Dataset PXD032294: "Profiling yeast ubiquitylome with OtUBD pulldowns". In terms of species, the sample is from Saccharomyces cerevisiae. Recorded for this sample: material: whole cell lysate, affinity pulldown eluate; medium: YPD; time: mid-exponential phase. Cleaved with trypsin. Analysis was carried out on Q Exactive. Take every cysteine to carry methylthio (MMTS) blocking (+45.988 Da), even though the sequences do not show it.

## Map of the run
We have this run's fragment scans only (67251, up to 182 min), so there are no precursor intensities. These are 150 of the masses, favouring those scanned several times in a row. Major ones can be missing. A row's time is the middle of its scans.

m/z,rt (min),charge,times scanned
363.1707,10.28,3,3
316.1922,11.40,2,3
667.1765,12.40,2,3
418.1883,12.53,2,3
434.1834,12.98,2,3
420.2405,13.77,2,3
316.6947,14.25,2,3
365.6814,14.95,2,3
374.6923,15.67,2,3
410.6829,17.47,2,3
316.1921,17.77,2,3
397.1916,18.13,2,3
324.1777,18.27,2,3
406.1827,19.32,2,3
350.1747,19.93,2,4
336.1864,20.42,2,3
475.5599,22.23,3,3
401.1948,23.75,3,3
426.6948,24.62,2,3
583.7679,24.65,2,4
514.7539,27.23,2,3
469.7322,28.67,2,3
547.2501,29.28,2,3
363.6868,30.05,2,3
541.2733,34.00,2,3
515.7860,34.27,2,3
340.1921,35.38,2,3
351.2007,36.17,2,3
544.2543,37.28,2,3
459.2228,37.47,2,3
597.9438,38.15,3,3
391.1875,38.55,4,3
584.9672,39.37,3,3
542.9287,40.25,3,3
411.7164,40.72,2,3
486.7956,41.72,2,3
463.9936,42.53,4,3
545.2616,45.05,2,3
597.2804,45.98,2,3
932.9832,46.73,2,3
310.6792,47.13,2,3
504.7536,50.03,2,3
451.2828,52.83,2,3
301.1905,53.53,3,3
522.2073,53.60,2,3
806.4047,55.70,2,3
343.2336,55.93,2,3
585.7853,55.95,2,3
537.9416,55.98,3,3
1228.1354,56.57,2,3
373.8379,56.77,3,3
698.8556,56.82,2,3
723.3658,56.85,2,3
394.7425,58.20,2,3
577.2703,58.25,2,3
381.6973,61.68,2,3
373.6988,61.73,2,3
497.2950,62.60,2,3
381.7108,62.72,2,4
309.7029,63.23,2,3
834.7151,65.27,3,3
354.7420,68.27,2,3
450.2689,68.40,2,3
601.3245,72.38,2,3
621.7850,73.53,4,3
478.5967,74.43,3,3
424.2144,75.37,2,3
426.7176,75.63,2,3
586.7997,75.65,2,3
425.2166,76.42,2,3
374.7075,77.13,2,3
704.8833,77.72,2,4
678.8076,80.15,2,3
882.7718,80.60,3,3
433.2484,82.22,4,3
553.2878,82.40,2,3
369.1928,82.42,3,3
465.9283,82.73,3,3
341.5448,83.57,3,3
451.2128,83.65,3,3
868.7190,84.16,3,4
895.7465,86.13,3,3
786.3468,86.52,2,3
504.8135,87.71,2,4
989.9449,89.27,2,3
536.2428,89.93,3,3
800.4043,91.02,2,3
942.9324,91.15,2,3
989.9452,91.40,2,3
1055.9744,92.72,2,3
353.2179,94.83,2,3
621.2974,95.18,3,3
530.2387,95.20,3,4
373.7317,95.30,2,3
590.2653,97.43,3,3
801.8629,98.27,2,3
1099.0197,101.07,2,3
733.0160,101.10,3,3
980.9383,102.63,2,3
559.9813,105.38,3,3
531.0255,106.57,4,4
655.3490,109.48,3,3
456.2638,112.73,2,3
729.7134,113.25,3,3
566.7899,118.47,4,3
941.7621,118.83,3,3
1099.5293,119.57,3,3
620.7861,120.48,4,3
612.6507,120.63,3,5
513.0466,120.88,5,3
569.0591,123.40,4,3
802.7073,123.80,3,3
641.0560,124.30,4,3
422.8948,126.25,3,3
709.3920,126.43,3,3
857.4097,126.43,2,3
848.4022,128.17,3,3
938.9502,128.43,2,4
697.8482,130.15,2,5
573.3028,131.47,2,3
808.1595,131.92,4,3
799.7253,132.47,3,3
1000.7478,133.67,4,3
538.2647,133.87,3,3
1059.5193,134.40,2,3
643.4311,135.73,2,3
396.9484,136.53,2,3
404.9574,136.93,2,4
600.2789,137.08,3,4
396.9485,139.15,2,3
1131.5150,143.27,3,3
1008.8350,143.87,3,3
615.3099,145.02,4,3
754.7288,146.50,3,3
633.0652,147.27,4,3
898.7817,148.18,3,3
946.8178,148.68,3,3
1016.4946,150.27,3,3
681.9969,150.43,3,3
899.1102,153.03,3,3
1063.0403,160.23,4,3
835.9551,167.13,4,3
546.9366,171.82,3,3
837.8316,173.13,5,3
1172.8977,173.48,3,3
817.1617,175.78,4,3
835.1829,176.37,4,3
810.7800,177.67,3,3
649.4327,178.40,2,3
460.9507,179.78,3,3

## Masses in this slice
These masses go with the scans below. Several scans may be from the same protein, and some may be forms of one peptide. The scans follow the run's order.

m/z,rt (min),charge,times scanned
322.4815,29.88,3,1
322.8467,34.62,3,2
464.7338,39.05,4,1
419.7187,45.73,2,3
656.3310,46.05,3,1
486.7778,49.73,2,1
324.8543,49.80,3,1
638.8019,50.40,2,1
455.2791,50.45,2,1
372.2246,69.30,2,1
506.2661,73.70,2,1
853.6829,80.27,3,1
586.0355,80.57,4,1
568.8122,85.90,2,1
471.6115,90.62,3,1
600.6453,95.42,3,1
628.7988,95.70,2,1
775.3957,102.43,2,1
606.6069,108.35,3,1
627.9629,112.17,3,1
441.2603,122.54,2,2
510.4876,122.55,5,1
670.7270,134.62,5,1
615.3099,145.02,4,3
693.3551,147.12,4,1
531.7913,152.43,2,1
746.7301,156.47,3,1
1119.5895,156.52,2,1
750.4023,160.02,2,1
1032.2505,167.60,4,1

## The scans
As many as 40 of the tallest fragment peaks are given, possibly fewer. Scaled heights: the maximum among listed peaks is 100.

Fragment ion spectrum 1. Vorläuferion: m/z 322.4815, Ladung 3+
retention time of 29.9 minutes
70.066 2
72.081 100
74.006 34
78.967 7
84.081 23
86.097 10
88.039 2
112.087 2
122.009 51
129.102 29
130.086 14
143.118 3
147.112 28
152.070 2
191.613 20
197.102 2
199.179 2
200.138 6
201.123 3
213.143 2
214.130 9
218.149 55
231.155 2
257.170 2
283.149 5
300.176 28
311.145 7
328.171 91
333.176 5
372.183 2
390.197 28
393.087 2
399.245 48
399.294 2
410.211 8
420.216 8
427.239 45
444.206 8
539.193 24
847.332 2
Putative peptide: RGNVCGDAK (0.99)
From: Elongation factor 1-alpha (TEF1, P02994)
Fragment ions: 72.08 -> Imm-V; 84.08 -> Imm-K-NH3; 88.04 -> Imm-D; 112.09 -> Imm-R-NH3; 129.10 -> y1-H2O; 130.09 -> y1-NH3; 147.11 -> y1; 197.10 -> b2-NH3; 200.14 -> y2-H2O; 201.12 -> y2-NH3; 214.13 -> b2; 218.15 -> y2; 300.18 -> a3; 311.15 -> b3-NH3; 328.17 -> b3; 333.18 -> y3; 372.18 -> y4-H2O; 390.20 -> y4; 393.09 -> internal CGDA; 399.25 -> a4; 410.21 -> b4-NH3; 427.24 -> b4; 539.19 -> y5

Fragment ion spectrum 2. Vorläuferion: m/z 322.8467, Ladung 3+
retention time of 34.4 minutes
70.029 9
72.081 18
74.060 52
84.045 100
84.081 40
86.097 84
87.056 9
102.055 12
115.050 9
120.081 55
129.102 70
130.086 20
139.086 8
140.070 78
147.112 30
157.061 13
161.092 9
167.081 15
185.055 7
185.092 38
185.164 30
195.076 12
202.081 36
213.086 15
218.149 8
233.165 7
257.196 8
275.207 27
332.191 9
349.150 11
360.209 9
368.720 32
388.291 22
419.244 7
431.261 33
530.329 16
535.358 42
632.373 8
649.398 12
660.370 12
Putative peptide: ETSNFIKK (0.99)
From: Elongation factor 1-alpha (TEF1, P02994)
Fragment ions: 74.06 -> y1++; 84.05 -> Imm-E-H2O; 84.08 -> Imm-K-NH3; 86.10 -> Imm-L/I; 87.06 -> Imm-N; 102.06 -> a1; 120.08 -> Imm-F; 129.10 -> y1-H2O; 130.09 -> y1-NH3; 147.11 -> y1; 202.08 -> internal SN; 213.09 -> b2-H2O; 257.20 -> y2-H2O; 275.21 -> y2; 349.15 -> internal SNF; 360.21 -> y6-NH3++; 368.72 -> y6++; 388.29 -> y3; 419.24 -> y7++; 535.36 -> y4; 632.37 -> y5-NH3; 649.40 -> y5

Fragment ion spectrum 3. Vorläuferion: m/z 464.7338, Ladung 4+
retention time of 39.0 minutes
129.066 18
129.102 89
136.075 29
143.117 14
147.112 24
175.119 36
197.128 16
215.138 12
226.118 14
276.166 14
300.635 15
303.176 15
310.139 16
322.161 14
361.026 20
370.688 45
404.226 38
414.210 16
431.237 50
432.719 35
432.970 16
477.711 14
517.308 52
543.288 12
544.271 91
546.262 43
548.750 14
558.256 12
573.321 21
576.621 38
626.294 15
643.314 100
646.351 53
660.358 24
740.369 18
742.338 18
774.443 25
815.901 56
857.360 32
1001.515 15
Putative peptide: GAPPTREEEDKELQTR (0.99)
From: E4 ubiquitin-protein ligase UFD2 (UFD2, P54860)
Fragment ions: 129.07 -> b2; 175.12 -> y1; 226.12 -> b3; 276.17 -> y2; 404.23 -> y3; 432.72 -> y14++++; 432.97 -> y14++++ M+1; 517.31 -> y4; 544.27 -> y13+++; 576.62 -> y14+++; 646.35 -> y5; 742.34 -> internal PTREEE; 774.44 -> y6; 815.90 -> y13++

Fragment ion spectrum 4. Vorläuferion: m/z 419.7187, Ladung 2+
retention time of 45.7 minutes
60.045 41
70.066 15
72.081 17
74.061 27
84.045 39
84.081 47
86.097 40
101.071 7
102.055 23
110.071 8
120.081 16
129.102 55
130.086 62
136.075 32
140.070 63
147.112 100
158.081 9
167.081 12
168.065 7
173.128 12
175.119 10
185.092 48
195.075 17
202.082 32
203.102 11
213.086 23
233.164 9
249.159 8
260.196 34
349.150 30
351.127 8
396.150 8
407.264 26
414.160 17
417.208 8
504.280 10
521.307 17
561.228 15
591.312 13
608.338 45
Against scan 2, this peptide measures about 128.10 Da lighter. Shared peaks include scan 2's y1. Shifted by that mass: that scan's y3 to 260.20 (y2 here), y4 to 407.26 (y3 here), y5 to 521.31 (y4 here).
Putative peptide: ETSNFIK (0.99)
From: Elongation factor 1-alpha (TEF1, P02994)
Fragment ions: 60.05 -> Imm-S; 74.06 -> Imm-T; 84.05 -> Imm-E-H2O; 84.08 -> Imm-K-NH3; 86.10 -> Imm-L/I; 102.06 -> a1; 120.08 -> Imm-F; 129.10 -> y1-H2O; 130.09 -> y1-NH3; 147.11 -> y1; 202.08 -> internal SN; 203.10 -> a2; 213.09 -> b2-H2O; 260.20 -> y2; 349.15 -> internal SNF; 407.26 -> y3; 414.16 -> b4-H2O; 504.28 -> y4-NH3; 521.31 -> y4; 561.23 -> b5-H2O; 591.31 -> y5-NH3; 608.34 -> y5

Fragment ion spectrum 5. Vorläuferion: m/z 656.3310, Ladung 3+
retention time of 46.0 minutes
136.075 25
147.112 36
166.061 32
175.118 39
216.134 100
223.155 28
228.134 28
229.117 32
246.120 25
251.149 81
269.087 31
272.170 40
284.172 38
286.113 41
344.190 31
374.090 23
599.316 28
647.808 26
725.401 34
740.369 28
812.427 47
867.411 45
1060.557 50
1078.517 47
Putative peptide: SKQQTAMIHESLQAEHK as its M+1 isotope (0.90)
From: E4 ubiquitin-protein ligase UFD2 (UFD2, P54860)
Fragment ions: 147.11 -> y1; 216.13 -> b2; 223.16 -> internal IH-CO; 251.15 -> internal IH; 284.17 -> y2; 344.19 -> b3; 725.40 -> y6; 812.43 -> y7; 867.41 -> y15-NH3++; 1078.52 -> y9

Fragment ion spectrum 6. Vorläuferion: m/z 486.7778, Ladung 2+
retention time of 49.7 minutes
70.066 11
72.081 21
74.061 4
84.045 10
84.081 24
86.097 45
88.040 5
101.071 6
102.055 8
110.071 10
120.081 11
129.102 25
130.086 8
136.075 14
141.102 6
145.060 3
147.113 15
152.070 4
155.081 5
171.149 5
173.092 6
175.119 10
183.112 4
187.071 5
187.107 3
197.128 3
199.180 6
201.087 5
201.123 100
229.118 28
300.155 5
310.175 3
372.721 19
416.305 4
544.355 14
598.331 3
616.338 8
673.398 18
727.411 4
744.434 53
Putative peptide: DIAEQLRK (0.99)
From: ERAD-associated E3 ubiquitin-protein ligase component HRD3 (HRD3, Q05787)
Fragment ions: 84.05 -> Imm-E-H2O; 84.08 -> Imm-K-NH3; 86.10 -> Imm-L/I; 88.04 -> a1; 101.07 -> Imm-Q; 102.06 -> Imm-E; 129.10 -> y1-H2O; 130.09 -> y1-NH3; 147.11 -> y1; 173.09 -> internal AE-CO; 201.09 -> internal AE; 201.12 -> a2; 229.12 -> b2; 300.16 -> b3; 372.72 -> y6++; 544.36 -> y4; 673.40 -> y5; 727.41 -> y6-NH3; 744.43 -> y6

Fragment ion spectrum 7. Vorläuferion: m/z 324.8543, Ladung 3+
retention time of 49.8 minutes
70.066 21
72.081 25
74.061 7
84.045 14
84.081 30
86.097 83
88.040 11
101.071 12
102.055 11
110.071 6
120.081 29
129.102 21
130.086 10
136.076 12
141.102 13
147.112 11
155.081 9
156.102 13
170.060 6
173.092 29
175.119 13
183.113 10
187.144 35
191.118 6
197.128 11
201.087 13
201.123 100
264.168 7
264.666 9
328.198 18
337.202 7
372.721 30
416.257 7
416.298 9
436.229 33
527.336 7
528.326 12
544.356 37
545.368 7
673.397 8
The same neutral mass as scan 6, at another charge and at about the same time. The peaks in common include that scan's y1, y4, y5 and y6++.
Putative peptide: DIAEQLRK (0.99)
From: ERAD-associated E3 ubiquitin-protein ligase component HRD3 (HRD3, Q05787)
Fragment ions: 74.06 -> y1++; 84.05 -> Imm-E-H2O; 84.08 -> Imm-K-NH3; 86.10 -> Imm-L/I; 88.04 -> a1; 101.07 -> Imm-Q; 102.06 -> Imm-E; 129.10 -> y1-H2O; 130.09 -> y1-NH3; 147.11 -> y1; 173.09 -> internal AE-CO; 201.09 -> internal AE; 201.12 -> a2; 264.17 -> y4-NH3++; 328.20 -> y5-H2O++; 337.20 -> y5++; 372.72 -> y6++; 416.30 -> y3; 544.36 -> y4; 673.40 -> y5

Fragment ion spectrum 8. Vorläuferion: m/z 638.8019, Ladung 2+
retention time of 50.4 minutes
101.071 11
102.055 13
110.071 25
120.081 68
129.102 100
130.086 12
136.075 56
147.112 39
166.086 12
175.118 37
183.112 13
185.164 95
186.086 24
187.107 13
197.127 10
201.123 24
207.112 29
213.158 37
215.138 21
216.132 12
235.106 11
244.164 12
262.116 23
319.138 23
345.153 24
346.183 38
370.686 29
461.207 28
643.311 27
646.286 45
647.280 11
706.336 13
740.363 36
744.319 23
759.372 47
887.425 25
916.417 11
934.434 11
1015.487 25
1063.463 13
Putative peptide: FNGAQLNAN[Deamidated]GNR (0.95)
From: ERAD-associated E3 ubiquitin-protein ligase component HRD3 (HRD3, Q05787)
Fragment ions: 101.07 -> Imm-Q; 120.08 -> Imm-F; 175.12 -> y1; 262.12 -> b2; 319.14 -> b3; 346.18 -> y3; 461.21 -> y4; 646.29 -> y6; 759.37 -> y7; 887.43 -> y8; 1015.49 -> y10

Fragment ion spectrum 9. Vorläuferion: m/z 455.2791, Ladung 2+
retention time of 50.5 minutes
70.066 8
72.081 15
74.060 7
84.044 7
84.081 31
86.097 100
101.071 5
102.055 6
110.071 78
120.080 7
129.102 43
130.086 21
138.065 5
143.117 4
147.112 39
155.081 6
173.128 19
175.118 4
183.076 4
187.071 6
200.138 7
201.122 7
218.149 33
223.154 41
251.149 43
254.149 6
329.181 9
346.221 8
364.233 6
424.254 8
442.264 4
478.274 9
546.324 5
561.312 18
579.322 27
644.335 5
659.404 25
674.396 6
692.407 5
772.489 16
Putative peptide: HLLNTIAK (0.99)
From: ERAD-associated E3 ubiquitin-protein ligase component HRD3 (HRD3, Q05787)
Fragment ions: 74.06 -> Imm-T; 84.08 -> Imm-K-NH3; 86.10 -> Imm-L/I; 110.07 -> Imm-H; 129.10 -> y1-H2O; 130.09 -> y1-NH3; 147.11 -> y1; 200.14 -> y2-H2O; 201.12 -> y2-NH3; 218.15 -> y2; 223.15 -> a2; 251.15 -> b2; 329.18 -> internal LNT; 346.22 -> b3-H2O; 364.23 -> b3; 442.26 -> internal LLNT; 478.27 -> b4; 546.32 -> y5; 561.31 -> b5-H2O; 579.32 -> b5; 659.40 -> y6; 674.40 -> b6-H2O; 692.41 -> b6; 772.49 -> y7

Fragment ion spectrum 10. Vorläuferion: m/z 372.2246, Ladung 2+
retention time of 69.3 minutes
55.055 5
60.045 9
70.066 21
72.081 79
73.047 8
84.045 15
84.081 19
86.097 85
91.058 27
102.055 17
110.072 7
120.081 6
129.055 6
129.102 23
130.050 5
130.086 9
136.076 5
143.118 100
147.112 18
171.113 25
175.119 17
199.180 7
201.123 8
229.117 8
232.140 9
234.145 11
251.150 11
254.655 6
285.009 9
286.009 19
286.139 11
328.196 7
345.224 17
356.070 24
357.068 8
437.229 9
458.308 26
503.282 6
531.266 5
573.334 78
Putative peptide: AVDILGR (0.99)
From: E4 ubiquitin-protein ligase UFD2 (UFD2, P54860)
Fragment ions: 72.08 -> Imm-V; 86.10 -> Imm-L/I; 143.12 -> a2; 171.11 -> b2; 175.12 -> y1; 201.12 -> internal DI-CO; 229.12 -> internal DI; 232.14 -> y2; 286.14 -> b3; 328.20 -> y3-NH3; 345.22 -> y3; 458.31 -> y4; 573.33 -> y5

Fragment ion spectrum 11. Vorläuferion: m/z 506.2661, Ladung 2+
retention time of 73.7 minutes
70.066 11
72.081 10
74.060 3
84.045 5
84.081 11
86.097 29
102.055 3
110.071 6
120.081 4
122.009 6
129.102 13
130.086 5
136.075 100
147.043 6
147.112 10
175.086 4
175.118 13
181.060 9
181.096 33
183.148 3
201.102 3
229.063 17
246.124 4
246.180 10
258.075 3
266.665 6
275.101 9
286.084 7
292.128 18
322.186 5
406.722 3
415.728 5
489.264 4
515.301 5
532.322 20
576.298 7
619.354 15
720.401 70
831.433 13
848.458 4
Putative peptide: YQTSPIFR (0.99)
From: E4 ubiquitin-protein ligase UFD2 (UFD2, P54860)
Fragment ions: 70.07 -> Imm-P; 74.06 -> Imm-T; 84.05 -> Imm-Q-NH3; 86.10 -> Imm-L/I; 120.08 -> Imm-F; 136.08 -> Imm-Y; 175.12 -> y1; 266.67 -> y4++; 275.10 -> b2-NH3; 292.13 -> b2; 322.19 -> y2; 415.73 -> y7-H2O++; 515.30 -> y4-NH3; 532.32 -> y4; 619.35 -> y5; 720.40 -> y6; 831.43 -> y7-NH3; 848.46 -> y7

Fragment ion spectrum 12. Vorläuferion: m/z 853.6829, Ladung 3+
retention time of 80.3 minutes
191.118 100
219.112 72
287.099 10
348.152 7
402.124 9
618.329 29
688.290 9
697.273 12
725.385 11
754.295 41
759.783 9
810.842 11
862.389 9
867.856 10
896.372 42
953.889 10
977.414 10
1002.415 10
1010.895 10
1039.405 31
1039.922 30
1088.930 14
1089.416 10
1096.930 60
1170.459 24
Putative peptide: FAFN[Deamidated]GNDGNINGDEDDEDASERR as its M+1 isotope (0.85)
From: ERAD-associated E3 ubiquitin-protein ligase component HRD3 (HRD3, Q05787)
Fragment ions: 191.12 -> a2; 219.11 -> b2; 287.10 -> internal N[Deamidated]GN; 402.12 -> internal N[Deamidated]GND; 618.33 -> y5; 697.27 -> y12++; 754.30 -> y13++; 810.84 -> y14++; 862.39 -> y7; 867.86 -> y15++; 896.37 -> y16++; 953.89 -> y17++; 977.41 -> y8; 1010.90 -> y18++; 1039.41 -> y19++; 1096.93 -> y20++; 1170.46 -> y21++

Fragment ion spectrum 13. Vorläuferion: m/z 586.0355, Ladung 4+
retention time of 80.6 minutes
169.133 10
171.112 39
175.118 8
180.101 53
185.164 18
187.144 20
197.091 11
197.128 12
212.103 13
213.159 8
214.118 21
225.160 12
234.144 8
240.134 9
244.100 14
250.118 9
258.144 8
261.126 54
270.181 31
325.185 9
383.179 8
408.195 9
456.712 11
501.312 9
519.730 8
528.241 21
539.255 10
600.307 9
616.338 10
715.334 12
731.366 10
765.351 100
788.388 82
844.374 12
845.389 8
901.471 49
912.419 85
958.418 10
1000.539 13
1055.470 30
Putative peptide: VNYWKPSSPLNPNEDTQHSK (0.90)
From: ERAD-associated E3 ubiquitin-protein ligase component HRD3 (HRD3, Q05787)
Fragment ions: 197.09 -> b2-NH3; 214.12 -> b2; 234.14 -> y2; 519.73 -> y9-NH3++; 528.24 -> y9++; 600.31 -> y5; 715.33 -> y6; 844.37 -> y7; 958.42 -> y8; 1055.47 -> y9
Probable co-eluting peptide: LM[Oxidation]FPEGSGYR, charge 2, m/z 586.77; its peaks: 175.12 -> y1; 261.13 -> b2; 408.20 -> b3; 539.26 -> y5; 765.35 -> y7; 912.42 -> y8

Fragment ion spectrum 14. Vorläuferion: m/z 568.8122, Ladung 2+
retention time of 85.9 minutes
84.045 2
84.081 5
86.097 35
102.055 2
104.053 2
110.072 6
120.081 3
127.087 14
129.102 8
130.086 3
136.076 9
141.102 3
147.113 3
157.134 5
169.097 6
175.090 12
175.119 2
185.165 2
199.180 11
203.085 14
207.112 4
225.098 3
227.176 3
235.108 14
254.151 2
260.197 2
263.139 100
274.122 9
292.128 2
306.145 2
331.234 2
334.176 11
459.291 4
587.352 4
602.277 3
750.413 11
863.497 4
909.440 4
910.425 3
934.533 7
Putative peptide: AMALYQGAALK (0.99)
From: ERAD-associated E3 ubiquitin-protein ligase component HRD3 (HRD3, Q05787)
Fragment ions: 84.05 -> Imm-Q-NH3; 84.08 -> Imm-K-NH3; 86.10 -> Imm-L/I; 104.05 -> Imm-M; 129.10 -> y1-H2O; 130.09 -> y1-NH3; 136.08 -> Imm-Y; 147.11 -> y1; 175.09 -> a2; 203.09 -> b2; 260.20 -> y2; 274.12 -> b3; 331.23 -> y3; 459.29 -> y5; 587.35 -> y6; 750.41 -> y7; 863.50 -> y8; 934.53 -> y9

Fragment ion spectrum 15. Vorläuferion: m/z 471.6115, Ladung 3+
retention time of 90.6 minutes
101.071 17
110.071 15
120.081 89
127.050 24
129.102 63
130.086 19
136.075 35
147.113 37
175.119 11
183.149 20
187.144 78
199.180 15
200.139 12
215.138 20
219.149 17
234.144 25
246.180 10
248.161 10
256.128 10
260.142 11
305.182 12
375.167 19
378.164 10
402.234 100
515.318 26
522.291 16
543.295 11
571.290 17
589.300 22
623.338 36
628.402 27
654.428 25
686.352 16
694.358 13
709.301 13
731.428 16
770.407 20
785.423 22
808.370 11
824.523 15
Putative peptide: TIMKDPVILPASK (0.99)
From: E4 ubiquitin-protein ligase UFD2 (UFD2, P54860)
Fragment ions: 129.10 -> y1-H2O; 130.09 -> y1-NH3; 147.11 -> y1; 187.14 -> a2; 215.14 -> b2; 234.14 -> y2; 256.13 -> internal PAS; 260.14 -> internal MK; 305.18 -> y3; 375.17 -> internal MKD; 402.23 -> y4; 515.32 -> y5; 571.29 -> b5-H2O; 589.30 -> b5; 628.40 -> y6; 686.35 -> b6; 785.42 -> b7; 824.52 -> y8

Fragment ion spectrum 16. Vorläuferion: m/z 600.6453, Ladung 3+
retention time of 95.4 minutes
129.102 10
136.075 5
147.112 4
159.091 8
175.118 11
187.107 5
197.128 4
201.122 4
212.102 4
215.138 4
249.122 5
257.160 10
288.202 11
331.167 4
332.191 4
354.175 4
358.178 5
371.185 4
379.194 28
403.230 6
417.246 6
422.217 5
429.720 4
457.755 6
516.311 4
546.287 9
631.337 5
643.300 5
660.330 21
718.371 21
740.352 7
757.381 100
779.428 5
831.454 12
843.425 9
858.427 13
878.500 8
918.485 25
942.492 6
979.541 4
Putative peptide: M[Oxidation]PLKLEDVTPNEELR (0.99)
From: E4 ubiquitin-protein ligase UFD2 (UFD2, P54860)
Fragment ions: 175.12 -> y1; 201.12 -> internal VT; 212.10 -> internal PN; 288.20 -> y2; 358.18 -> b3; 379.19 -> y6++; 417.25 -> y3; 422.22 -> b7++; 429.72 -> y7++; 546.29 -> y4; 643.30 -> y5-NH3; 660.33 -> y5; 740.35 -> y6-NH3; 757.38 -> y6; 779.43 -> b7-CH4SO; 843.43 -> b7; 858.43 -> y7; 878.50 -> b8-CH4SO; 942.49 -> b8; 979.54 -> b9-CH4SO

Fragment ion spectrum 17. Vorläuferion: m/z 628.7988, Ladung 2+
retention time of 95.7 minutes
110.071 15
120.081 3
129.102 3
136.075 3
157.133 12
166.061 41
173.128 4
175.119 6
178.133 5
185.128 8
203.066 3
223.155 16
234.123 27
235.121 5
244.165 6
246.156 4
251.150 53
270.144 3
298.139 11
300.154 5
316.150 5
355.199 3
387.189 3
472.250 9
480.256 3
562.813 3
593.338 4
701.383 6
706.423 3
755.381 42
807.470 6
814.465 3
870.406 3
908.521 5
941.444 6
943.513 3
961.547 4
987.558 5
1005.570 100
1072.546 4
Putative peptide: DSIADPWPEAR (0.99)
From: ERAD-associated E3 ubiquitin-protein ligase component HRD3 (HRD3, Q05787)
Fragment ions: 175.12 -> y1; 203.07 -> b2; 246.16 -> y2; 298.14 -> b3-H2O; 300.15 -> internal IAD; 316.15 -> b3; 387.19 -> b4; 472.25 -> y4; 755.38 -> y6; 870.41 -> y7; 941.44 -> y8

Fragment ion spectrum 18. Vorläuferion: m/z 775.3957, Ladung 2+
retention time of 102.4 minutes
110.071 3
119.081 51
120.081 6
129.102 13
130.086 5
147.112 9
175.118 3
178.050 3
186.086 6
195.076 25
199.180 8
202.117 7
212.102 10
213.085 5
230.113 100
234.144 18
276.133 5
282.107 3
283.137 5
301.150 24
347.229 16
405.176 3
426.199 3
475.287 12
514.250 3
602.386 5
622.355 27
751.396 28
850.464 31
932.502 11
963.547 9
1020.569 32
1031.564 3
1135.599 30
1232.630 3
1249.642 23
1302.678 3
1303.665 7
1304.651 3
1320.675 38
Putative peptide: TQANN[Deamidated]GIVEFQLSK (0.99)
From: ERAD-associated E3 ubiquitin-protein ligase component HRD3 (HRD3, Q05787)
Fragment ions: 120.08 -> Imm-F; 129.10 -> y1-H2O; 130.09 -> y1-NH3; 147.11 -> y1; 186.09 -> internal AN; 202.12 -> a2; 212.10 -> b2-H2O; 213.09 -> b2-NH3; 230.11 -> b2; 234.14 -> y2; 276.13 -> internal FQ; 283.14 -> b3-H2O; 301.15 -> b3; 347.23 -> y3; 405.18 -> internal EFQ; 475.29 -> y4; 622.36 -> y5; 751.40 -> y6; 850.46 -> y7; 963.55 -> y8; 1020.57 -> y9; 1135.60 -> y10; 1249.64 -> y11; 1320.68 -> y12

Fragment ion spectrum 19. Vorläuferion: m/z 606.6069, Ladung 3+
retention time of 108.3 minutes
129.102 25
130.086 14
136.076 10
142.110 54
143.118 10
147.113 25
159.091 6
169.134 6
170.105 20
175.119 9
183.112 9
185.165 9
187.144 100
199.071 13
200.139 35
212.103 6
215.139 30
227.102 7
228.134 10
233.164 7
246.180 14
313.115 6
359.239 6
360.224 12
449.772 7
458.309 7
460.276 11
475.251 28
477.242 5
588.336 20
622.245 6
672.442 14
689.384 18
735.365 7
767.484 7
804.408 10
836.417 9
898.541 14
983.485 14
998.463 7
Putative peptide: unassigned

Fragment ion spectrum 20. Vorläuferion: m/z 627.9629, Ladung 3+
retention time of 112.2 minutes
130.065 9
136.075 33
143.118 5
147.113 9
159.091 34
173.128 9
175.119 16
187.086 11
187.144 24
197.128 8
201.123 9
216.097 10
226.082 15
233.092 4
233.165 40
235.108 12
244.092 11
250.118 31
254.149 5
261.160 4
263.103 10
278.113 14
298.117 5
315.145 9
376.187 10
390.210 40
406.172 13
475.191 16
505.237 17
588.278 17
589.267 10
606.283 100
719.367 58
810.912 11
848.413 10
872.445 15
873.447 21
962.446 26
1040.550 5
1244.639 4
Putative peptide: NYQSIWQNEITDSQR (0.99)
From: ERAD-associated E3 ubiquitin-protein ligase component HRD3 (HRD3, Q05787)
Fragment ions: 136.08 -> Imm-Y; 159.09 -> Imm-W; 173.13 -> internal SI-CO; 175.12 -> y1; 201.12 -> internal SI; 216.10 -> internal QS; 226.08 -> internal NE-H2O; 244.09 -> internal NE; 250.12 -> a2; 278.11 -> b2; 315.15 -> internal WQ; 390.21 -> y3; 406.17 -> b3; 475.19 -> b4-H2O; 505.24 -> y4; 588.28 -> b5-H2O; 589.27 -> b5-NH3; 606.28 -> b5; 719.37 -> y6; 848.41 -> y7; 962.45 -> y8

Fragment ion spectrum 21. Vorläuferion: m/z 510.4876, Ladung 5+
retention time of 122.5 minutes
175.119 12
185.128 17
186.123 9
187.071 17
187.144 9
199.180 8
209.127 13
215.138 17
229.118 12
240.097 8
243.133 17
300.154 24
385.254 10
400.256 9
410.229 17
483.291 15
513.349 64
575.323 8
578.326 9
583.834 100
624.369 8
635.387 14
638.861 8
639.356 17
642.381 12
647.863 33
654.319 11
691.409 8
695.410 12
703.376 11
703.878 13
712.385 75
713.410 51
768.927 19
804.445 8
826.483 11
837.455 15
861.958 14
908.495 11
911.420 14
Putative peptide: GKTLLEAIDAIEQPSRPTDKPLR (0.99)
From: Elongation factor 1-alpha (TEF1, P02994)
Fragment ions: 175.12 -> y1; 185.13 -> internal AI; 186.12 -> b2; 187.07 -> internal DA; 187.14 -> internal TL-CO; 215.14 -> internal TL; 229.12 -> internal ID; 243.13 -> internal LE; 300.15 -> internal AID; 385.25 -> y3; 400.26 -> b4; 575.32 -> y10-NH3++; 583.83 -> y10++; 624.37 -> b6-H2O; 638.86 -> y11-H2O++; 639.36 -> y11-NH3++; 642.38 -> b6; 647.86 -> y11++; 654.32 -> internal PSRPTD; 695.41 -> b7-H2O; 703.38 -> y12-H2O++; 703.88 -> y12-NH3++; 712.39 -> y12++; 713.41 -> b7; 768.93 -> y13++; 804.45 -> y14++; 826.48 -> y7

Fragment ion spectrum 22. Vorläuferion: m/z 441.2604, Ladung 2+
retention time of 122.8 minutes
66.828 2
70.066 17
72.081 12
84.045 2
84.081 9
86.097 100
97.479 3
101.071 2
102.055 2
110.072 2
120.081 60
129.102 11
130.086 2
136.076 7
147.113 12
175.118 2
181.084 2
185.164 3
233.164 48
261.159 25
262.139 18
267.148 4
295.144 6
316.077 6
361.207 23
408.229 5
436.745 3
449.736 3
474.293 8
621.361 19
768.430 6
Putative peptide: LFFIVDK (0.99)
From: E4 ubiquitin-protein ligase UFD2 (UFD2, P54860)
Fragment ions: 72.08 -> Imm-V; 84.08 -> Imm-K-NH3; 86.10 -> Imm-L/I; 120.08 -> Imm-F; 129.10 -> y1-H2O; 130.09 -> y1-NH3; 147.11 -> y1; 233.16 -> a2; 261.16 -> b2; 262.14 -> y2; 267.15 -> internal FF-CO; 295.14 -> internal FF; 361.21 -> y3; 408.23 -> b3; 474.29 -> y4; 621.36 -> y5; 768.43 -> y6

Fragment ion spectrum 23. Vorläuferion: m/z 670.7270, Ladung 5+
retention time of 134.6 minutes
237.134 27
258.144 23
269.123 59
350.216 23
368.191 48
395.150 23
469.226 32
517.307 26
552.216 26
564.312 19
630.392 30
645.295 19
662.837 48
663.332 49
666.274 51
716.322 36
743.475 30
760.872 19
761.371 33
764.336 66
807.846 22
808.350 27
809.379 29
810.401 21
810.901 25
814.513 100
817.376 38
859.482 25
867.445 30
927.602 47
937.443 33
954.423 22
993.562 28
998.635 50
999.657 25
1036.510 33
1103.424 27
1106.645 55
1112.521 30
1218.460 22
Putative peptide: NATVIVLNHPGQISAGYSPVLDCHTAHIACR (0.90)
From: Elongation factor 1-alpha (TEF1, P02994)
Fragment ions: 269.12 -> b3-H2O; 368.19 -> b4-H2O; 395.15 -> y3; 552.22 -> y9++; 645.30 -> y5; 666.27 -> y11++; 716.32 -> y6; 764.34 -> y13++; 807.85 -> y14++; 808.35 -> y14++ M+1; 817.38 -> y7; 954.42 -> y8; 1103.42 -> y9; 1218.46 -> y10

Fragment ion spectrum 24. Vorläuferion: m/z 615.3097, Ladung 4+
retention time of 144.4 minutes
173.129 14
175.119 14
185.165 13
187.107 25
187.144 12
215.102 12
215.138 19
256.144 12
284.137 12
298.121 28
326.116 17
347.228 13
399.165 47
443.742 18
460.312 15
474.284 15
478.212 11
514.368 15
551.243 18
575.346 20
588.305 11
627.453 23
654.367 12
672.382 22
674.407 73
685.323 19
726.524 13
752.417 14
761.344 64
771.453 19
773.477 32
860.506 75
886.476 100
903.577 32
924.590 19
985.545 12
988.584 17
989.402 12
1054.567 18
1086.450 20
Putative peptide: YSIQAIWNLGYMHEHGLGVNR (0.60)
From: ERAD-associated E3 ubiquitin-protein ligase component HRD3 (HRD3, Q05787), if the peptide is right
Fragment ions: 175.12 -> y1; 685.32 -> y12++; 752.42 -> y7

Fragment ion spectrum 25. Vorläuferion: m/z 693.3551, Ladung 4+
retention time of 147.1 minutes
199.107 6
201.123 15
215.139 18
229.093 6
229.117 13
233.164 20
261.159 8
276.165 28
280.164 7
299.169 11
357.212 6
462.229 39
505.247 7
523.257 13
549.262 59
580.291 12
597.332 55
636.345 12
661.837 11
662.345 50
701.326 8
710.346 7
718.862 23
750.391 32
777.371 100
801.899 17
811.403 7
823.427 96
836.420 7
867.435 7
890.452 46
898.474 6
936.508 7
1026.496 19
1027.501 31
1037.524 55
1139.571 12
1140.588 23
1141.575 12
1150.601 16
Putative peptide: KIDKIDANYFNNPSLFIDLSGETR (0.90)
From: E4 ubiquitin-protein ligase UFD2 (UFD2, P54860)
Fragment ions: 201.12 -> internal SL; 229.09 -> internal NN; 229.12 -> internal ID; 233.16 -> internal LF-CO; 261.16 -> internal LF; 276.17 -> y2; 357.21 -> b3; 462.23 -> y4; 549.26 -> y5; 661.84 -> b11++; 662.35 -> y6; 710.35 -> b12-NH3++; 718.86 -> b12++; 777.37 -> y7; 801.90 -> b14-H2O++; 867.44 -> b15++; 890.45 -> y8; 1037.52 -> y9; 1150.60 -> y10

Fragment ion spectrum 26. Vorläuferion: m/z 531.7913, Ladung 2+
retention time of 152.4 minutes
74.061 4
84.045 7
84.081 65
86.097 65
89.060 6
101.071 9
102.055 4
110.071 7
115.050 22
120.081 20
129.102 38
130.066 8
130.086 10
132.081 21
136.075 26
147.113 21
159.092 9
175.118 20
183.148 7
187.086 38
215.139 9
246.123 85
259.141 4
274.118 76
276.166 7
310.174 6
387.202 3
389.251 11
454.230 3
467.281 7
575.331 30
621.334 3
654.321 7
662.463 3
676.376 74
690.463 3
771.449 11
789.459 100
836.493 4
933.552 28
Putative peptide: SWLTWITR (0.99)
From: ERAD-associated E3 ubiquitin-protein ligase component HRD3 (HRD3, Q05787)
Fragment ions: 74.06 -> Imm-T; 86.10 -> Imm-L/I; 159.09 -> Imm-W; 175.12 -> y1; 215.14 -> internal LT; 246.12 -> a2; 259.14 -> y2-NH3; 274.12 -> b2; 276.17 -> y2; 387.20 -> b3; 389.25 -> y3; 575.33 -> y4; 676.38 -> y5; 771.45 -> y6-H2O; 789.46 -> y6

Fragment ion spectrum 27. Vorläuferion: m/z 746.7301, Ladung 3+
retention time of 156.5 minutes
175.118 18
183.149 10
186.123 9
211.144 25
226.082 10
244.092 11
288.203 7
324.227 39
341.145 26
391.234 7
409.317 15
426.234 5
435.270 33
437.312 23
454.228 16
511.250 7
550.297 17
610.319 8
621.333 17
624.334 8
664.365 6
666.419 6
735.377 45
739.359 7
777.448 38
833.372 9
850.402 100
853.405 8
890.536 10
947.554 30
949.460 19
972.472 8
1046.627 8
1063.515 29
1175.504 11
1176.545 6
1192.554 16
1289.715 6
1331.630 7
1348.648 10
Putative peptide: LPLIPDQIGVENVDNADFLR (0.99)
From: E4 ubiquitin-protein ligase UFD2 (UFD2, P54860)
Fragment ions: 175.12 -> y1; 183.15 -> a2; 211.14 -> b2; 244.09 -> internal DQ; 288.20 -> y2; 324.23 -> b3; 341.15 -> internal PDQ; 409.32 -> a4; 435.27 -> y3; 437.31 -> b4; 454.23 -> internal IPDQ; 511.25 -> internal PDQIG; 550.30 -> y4; 610.32 -> internal PDQIGV; 621.33 -> y5; 664.37 -> internal PLIPDQ; 735.38 -> y6; 777.45 -> b7; 833.37 -> y7-NH3; 850.40 -> y7; 890.54 -> b8; 947.55 -> b9; 1046.63 -> b10; 1063.52 -> y9; 1192.55 -> y10; 1289.72 -> b12; 1331.63 -> y12-NH3; 1348.65 -> y12

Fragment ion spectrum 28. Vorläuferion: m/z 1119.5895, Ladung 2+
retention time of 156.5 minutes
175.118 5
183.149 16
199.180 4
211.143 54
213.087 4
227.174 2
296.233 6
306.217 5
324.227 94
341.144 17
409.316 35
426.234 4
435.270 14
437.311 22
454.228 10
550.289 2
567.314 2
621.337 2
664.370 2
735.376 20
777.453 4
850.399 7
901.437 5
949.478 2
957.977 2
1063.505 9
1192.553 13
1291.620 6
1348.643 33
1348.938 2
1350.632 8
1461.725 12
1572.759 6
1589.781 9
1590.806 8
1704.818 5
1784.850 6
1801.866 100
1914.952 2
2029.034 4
The same neutral mass as scan 27, in a different charge state and at about the same time. Recurring here: that scan's y1, y3, y5, y6, y7, y9, y10 and y12.
Putative peptide: LPLIPDQIGVENVDNADFLR (0.99)
From: E4 ubiquitin-protein ligase UFD2 (UFD2, P54860)
Fragment ions: 175.12 -> y1; 183.15 -> a2; 199.18 -> internal LI-CO; 211.14 -> b2; 213.09 -> internal PD; 227.17 -> internal LI; 296.23 -> a3; 306.22 -> b3-H2O; 324.23 -> b3; 341.14 -> internal PDQ; 409.32 -> a4; 435.27 -> y3; 437.31 -> b4; 454.23 -> internal IPDQ; 621.34 -> y5; 735.38 -> y6; 777.45 -> b7; 850.40 -> y7; 901.44 -> y16++; 949.48 -> y8; 957.98 -> y17++; 1063.51 -> y9; 1192.55 -> y10; 1291.62 -> y11; 1348.64 -> y12; 1461.73 -> y13; 1572.76 -> y14-NH3; 1589.78 -> y14; 1704.82 -> y15; 1784.85 -> y16-NH3; 1801.87 -> y16; 1914.95 -> y17

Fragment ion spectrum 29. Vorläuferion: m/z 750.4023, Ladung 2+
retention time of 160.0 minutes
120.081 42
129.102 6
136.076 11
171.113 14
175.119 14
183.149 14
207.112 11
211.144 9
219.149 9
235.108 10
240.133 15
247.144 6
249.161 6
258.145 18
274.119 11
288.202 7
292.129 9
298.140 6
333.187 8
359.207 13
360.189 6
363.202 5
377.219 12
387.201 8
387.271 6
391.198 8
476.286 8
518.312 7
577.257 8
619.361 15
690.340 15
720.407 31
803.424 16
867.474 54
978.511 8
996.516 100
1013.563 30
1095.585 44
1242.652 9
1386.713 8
Putative peptide: LGSFVEFTTMVLR (0.99)
From: E4 ubiquitin-protein ligase UFD2 (UFD2, P54860)
Fragment ions: 120.08 -> Imm-F; 171.11 -> b2; 175.12 -> y1; 207.11 -> internal SF-CO; 219.15 -> internal FV-CO; 235.11 -> internal SF; 240.13 -> b3-H2O; 247.14 -> internal FV; 258.15 -> b3; 274.12 -> internal GSF-H2O; 288.20 -> y2; 292.13 -> internal GSF; 387.20 -> b4-H2O; 387.27 -> y3; 391.20 -> internal GSFV; 518.31 -> y4; 619.36 -> y5; 720.41 -> y6; 867.47 -> y7; 978.51 -> y8-H2O; 996.52 -> y8; 1095.59 -> y9; 1242.65 -> y10; 1386.71 -> y12

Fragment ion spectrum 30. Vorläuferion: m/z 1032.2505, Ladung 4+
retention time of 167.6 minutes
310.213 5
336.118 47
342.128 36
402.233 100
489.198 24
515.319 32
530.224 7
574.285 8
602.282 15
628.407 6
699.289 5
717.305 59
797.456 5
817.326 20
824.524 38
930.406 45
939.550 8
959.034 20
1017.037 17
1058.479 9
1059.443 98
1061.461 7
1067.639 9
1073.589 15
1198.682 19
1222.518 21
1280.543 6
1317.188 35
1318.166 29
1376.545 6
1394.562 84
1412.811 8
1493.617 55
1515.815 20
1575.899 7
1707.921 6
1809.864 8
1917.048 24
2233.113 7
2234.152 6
Against scan 15, this peptide measures about 2713.16 Da heavier. Shared peaks include scan 15's y4, y5, y6 and y8.
Putative peptide: KADEEEDLEYGDVPDEFLDPLMYTIMKDPVILPASK (0.90)
From: E4 ubiquitin-protein ligase UFD2 (UFD2, P54860)
Fragment ions: 310.21 -> internal PVI; 336.12 -> internal YGD; 342.13 -> internal PDE; 402.23 -> y4; 489.20 -> internal PDEF; 515.32 -> y5; 530.22 -> b9++; 602.28 -> internal PDEFL; 628.41 -> y6; 717.31 -> internal PDEFLD; 817.33 -> b7; 824.52 -> y8; 930.41 -> b8; 939.55 -> y9; 959.03 -> y17++; 1059.44 -> b9; 1067.64 -> y10; 1198.68 -> y11; 1222.52 -> b10; 1317.19 -> y23++; 1376.55 -> b12-H2O; 1394.56 -> b12; 1412.81 -> y13; 1493.62 -> b13; 1575.90 -> y14; 1917.05 -> y17

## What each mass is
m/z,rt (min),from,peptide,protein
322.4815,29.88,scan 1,RGNVCGDAK,TEF1
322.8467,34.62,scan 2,ETSNFIKK,TEF1
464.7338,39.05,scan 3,GAPPTREEEDKELQTR,UFD2
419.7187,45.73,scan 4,ETSNFIK,TEF1
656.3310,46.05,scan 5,SKQQTAMIHESLQAEHK as its M+1 isotope,UFD2
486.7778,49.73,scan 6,DIAEQLRK,HRD3
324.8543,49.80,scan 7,DIAEQLRK,HRD3
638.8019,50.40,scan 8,FNGAQLNAN[Deamidated]GNR,HRD3
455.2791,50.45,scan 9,HLLNTIAK,HRD3
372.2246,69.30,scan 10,AVDILGR,UFD2
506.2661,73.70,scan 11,YQTSPIFR,UFD2
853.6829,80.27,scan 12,FAFN[Deamidated]GNDGNINGDEDDEDASERR as its M+1 isotope,HRD3
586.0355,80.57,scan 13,VNYWKPSSPLNPNEDTQHSK,HRD3
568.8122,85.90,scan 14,AMALYQGAALK,HRD3
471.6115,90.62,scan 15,TIMKDPVILPASK,UFD2
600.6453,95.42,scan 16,M[Oxidation]PLKLEDVTPNEELR,UFD2
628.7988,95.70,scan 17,DSIADPWPEAR,HRD3
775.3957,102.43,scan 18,TQANN[Deamidated]GIVEFQLSK,HRD3
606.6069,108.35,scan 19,unknown,-
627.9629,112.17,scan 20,NYQSIWQNEITDSQR,HRD3
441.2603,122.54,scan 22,LFFIVDK,UFD2
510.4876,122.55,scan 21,GKTLLEAIDAIEQPSRPTDKPLR,TEF1
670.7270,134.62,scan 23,NATVIVLNHPGQISAGYSPVLDCHTAHIACR,TEF1
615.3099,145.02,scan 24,YSIQAIWNLGYMHEHGLGVNR (uncertain),"HRD3, if the peptide is right"
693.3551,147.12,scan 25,KIDKIDANYFNNPSLFIDLSGETR,UFD2
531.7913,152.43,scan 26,SWLTWITR,HRD3
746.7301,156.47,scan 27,LPLIPDQIGVENVDNADFLR,UFD2
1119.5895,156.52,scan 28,LPLIPDQIGVENVDNADFLR,UFD2
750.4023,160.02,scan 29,LGSFVEFTTMVLR,UFD2
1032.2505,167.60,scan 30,KADEEEDLEYGDVPDEFLDPLMYTIMKDPVILPASK,UFD2

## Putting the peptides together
- Scans 1, 2, 4, 21 and 23: 5 peptides of Elongation factor 1-alpha (TEF1, P02994). These scans cover residues 171-178, 223-245, 320-328 and 339-369 of its 458 residues.
- Scans 3, 5, 10, 11, 15, 16, 22, 25, 27, 28, 29 and 30: 11 peptides of E4 ubiquitin-protein ligase UFD2 (UFD2, P54860). These scans cover residues 242-258, 264-270, 333-356, 497-516, 544-551, 555-567, 711-726, 838-844, 869-904 and 927-941 of its 961 residues.
- Scans 6, 7, 8, 9, 12, 13, 14, 17, 18, 20 and 26: 10 peptides of ERAD-associated E3 ubiquitin-protein ligase component HRD3 (HRD3, Q05787). These scans cover residues 21-39, 73-87, 216-223, 296-318, 443-456, 615-625, 680-687, 690-709 and 797-808 of its 833 residues. Scan 24 may belong here too.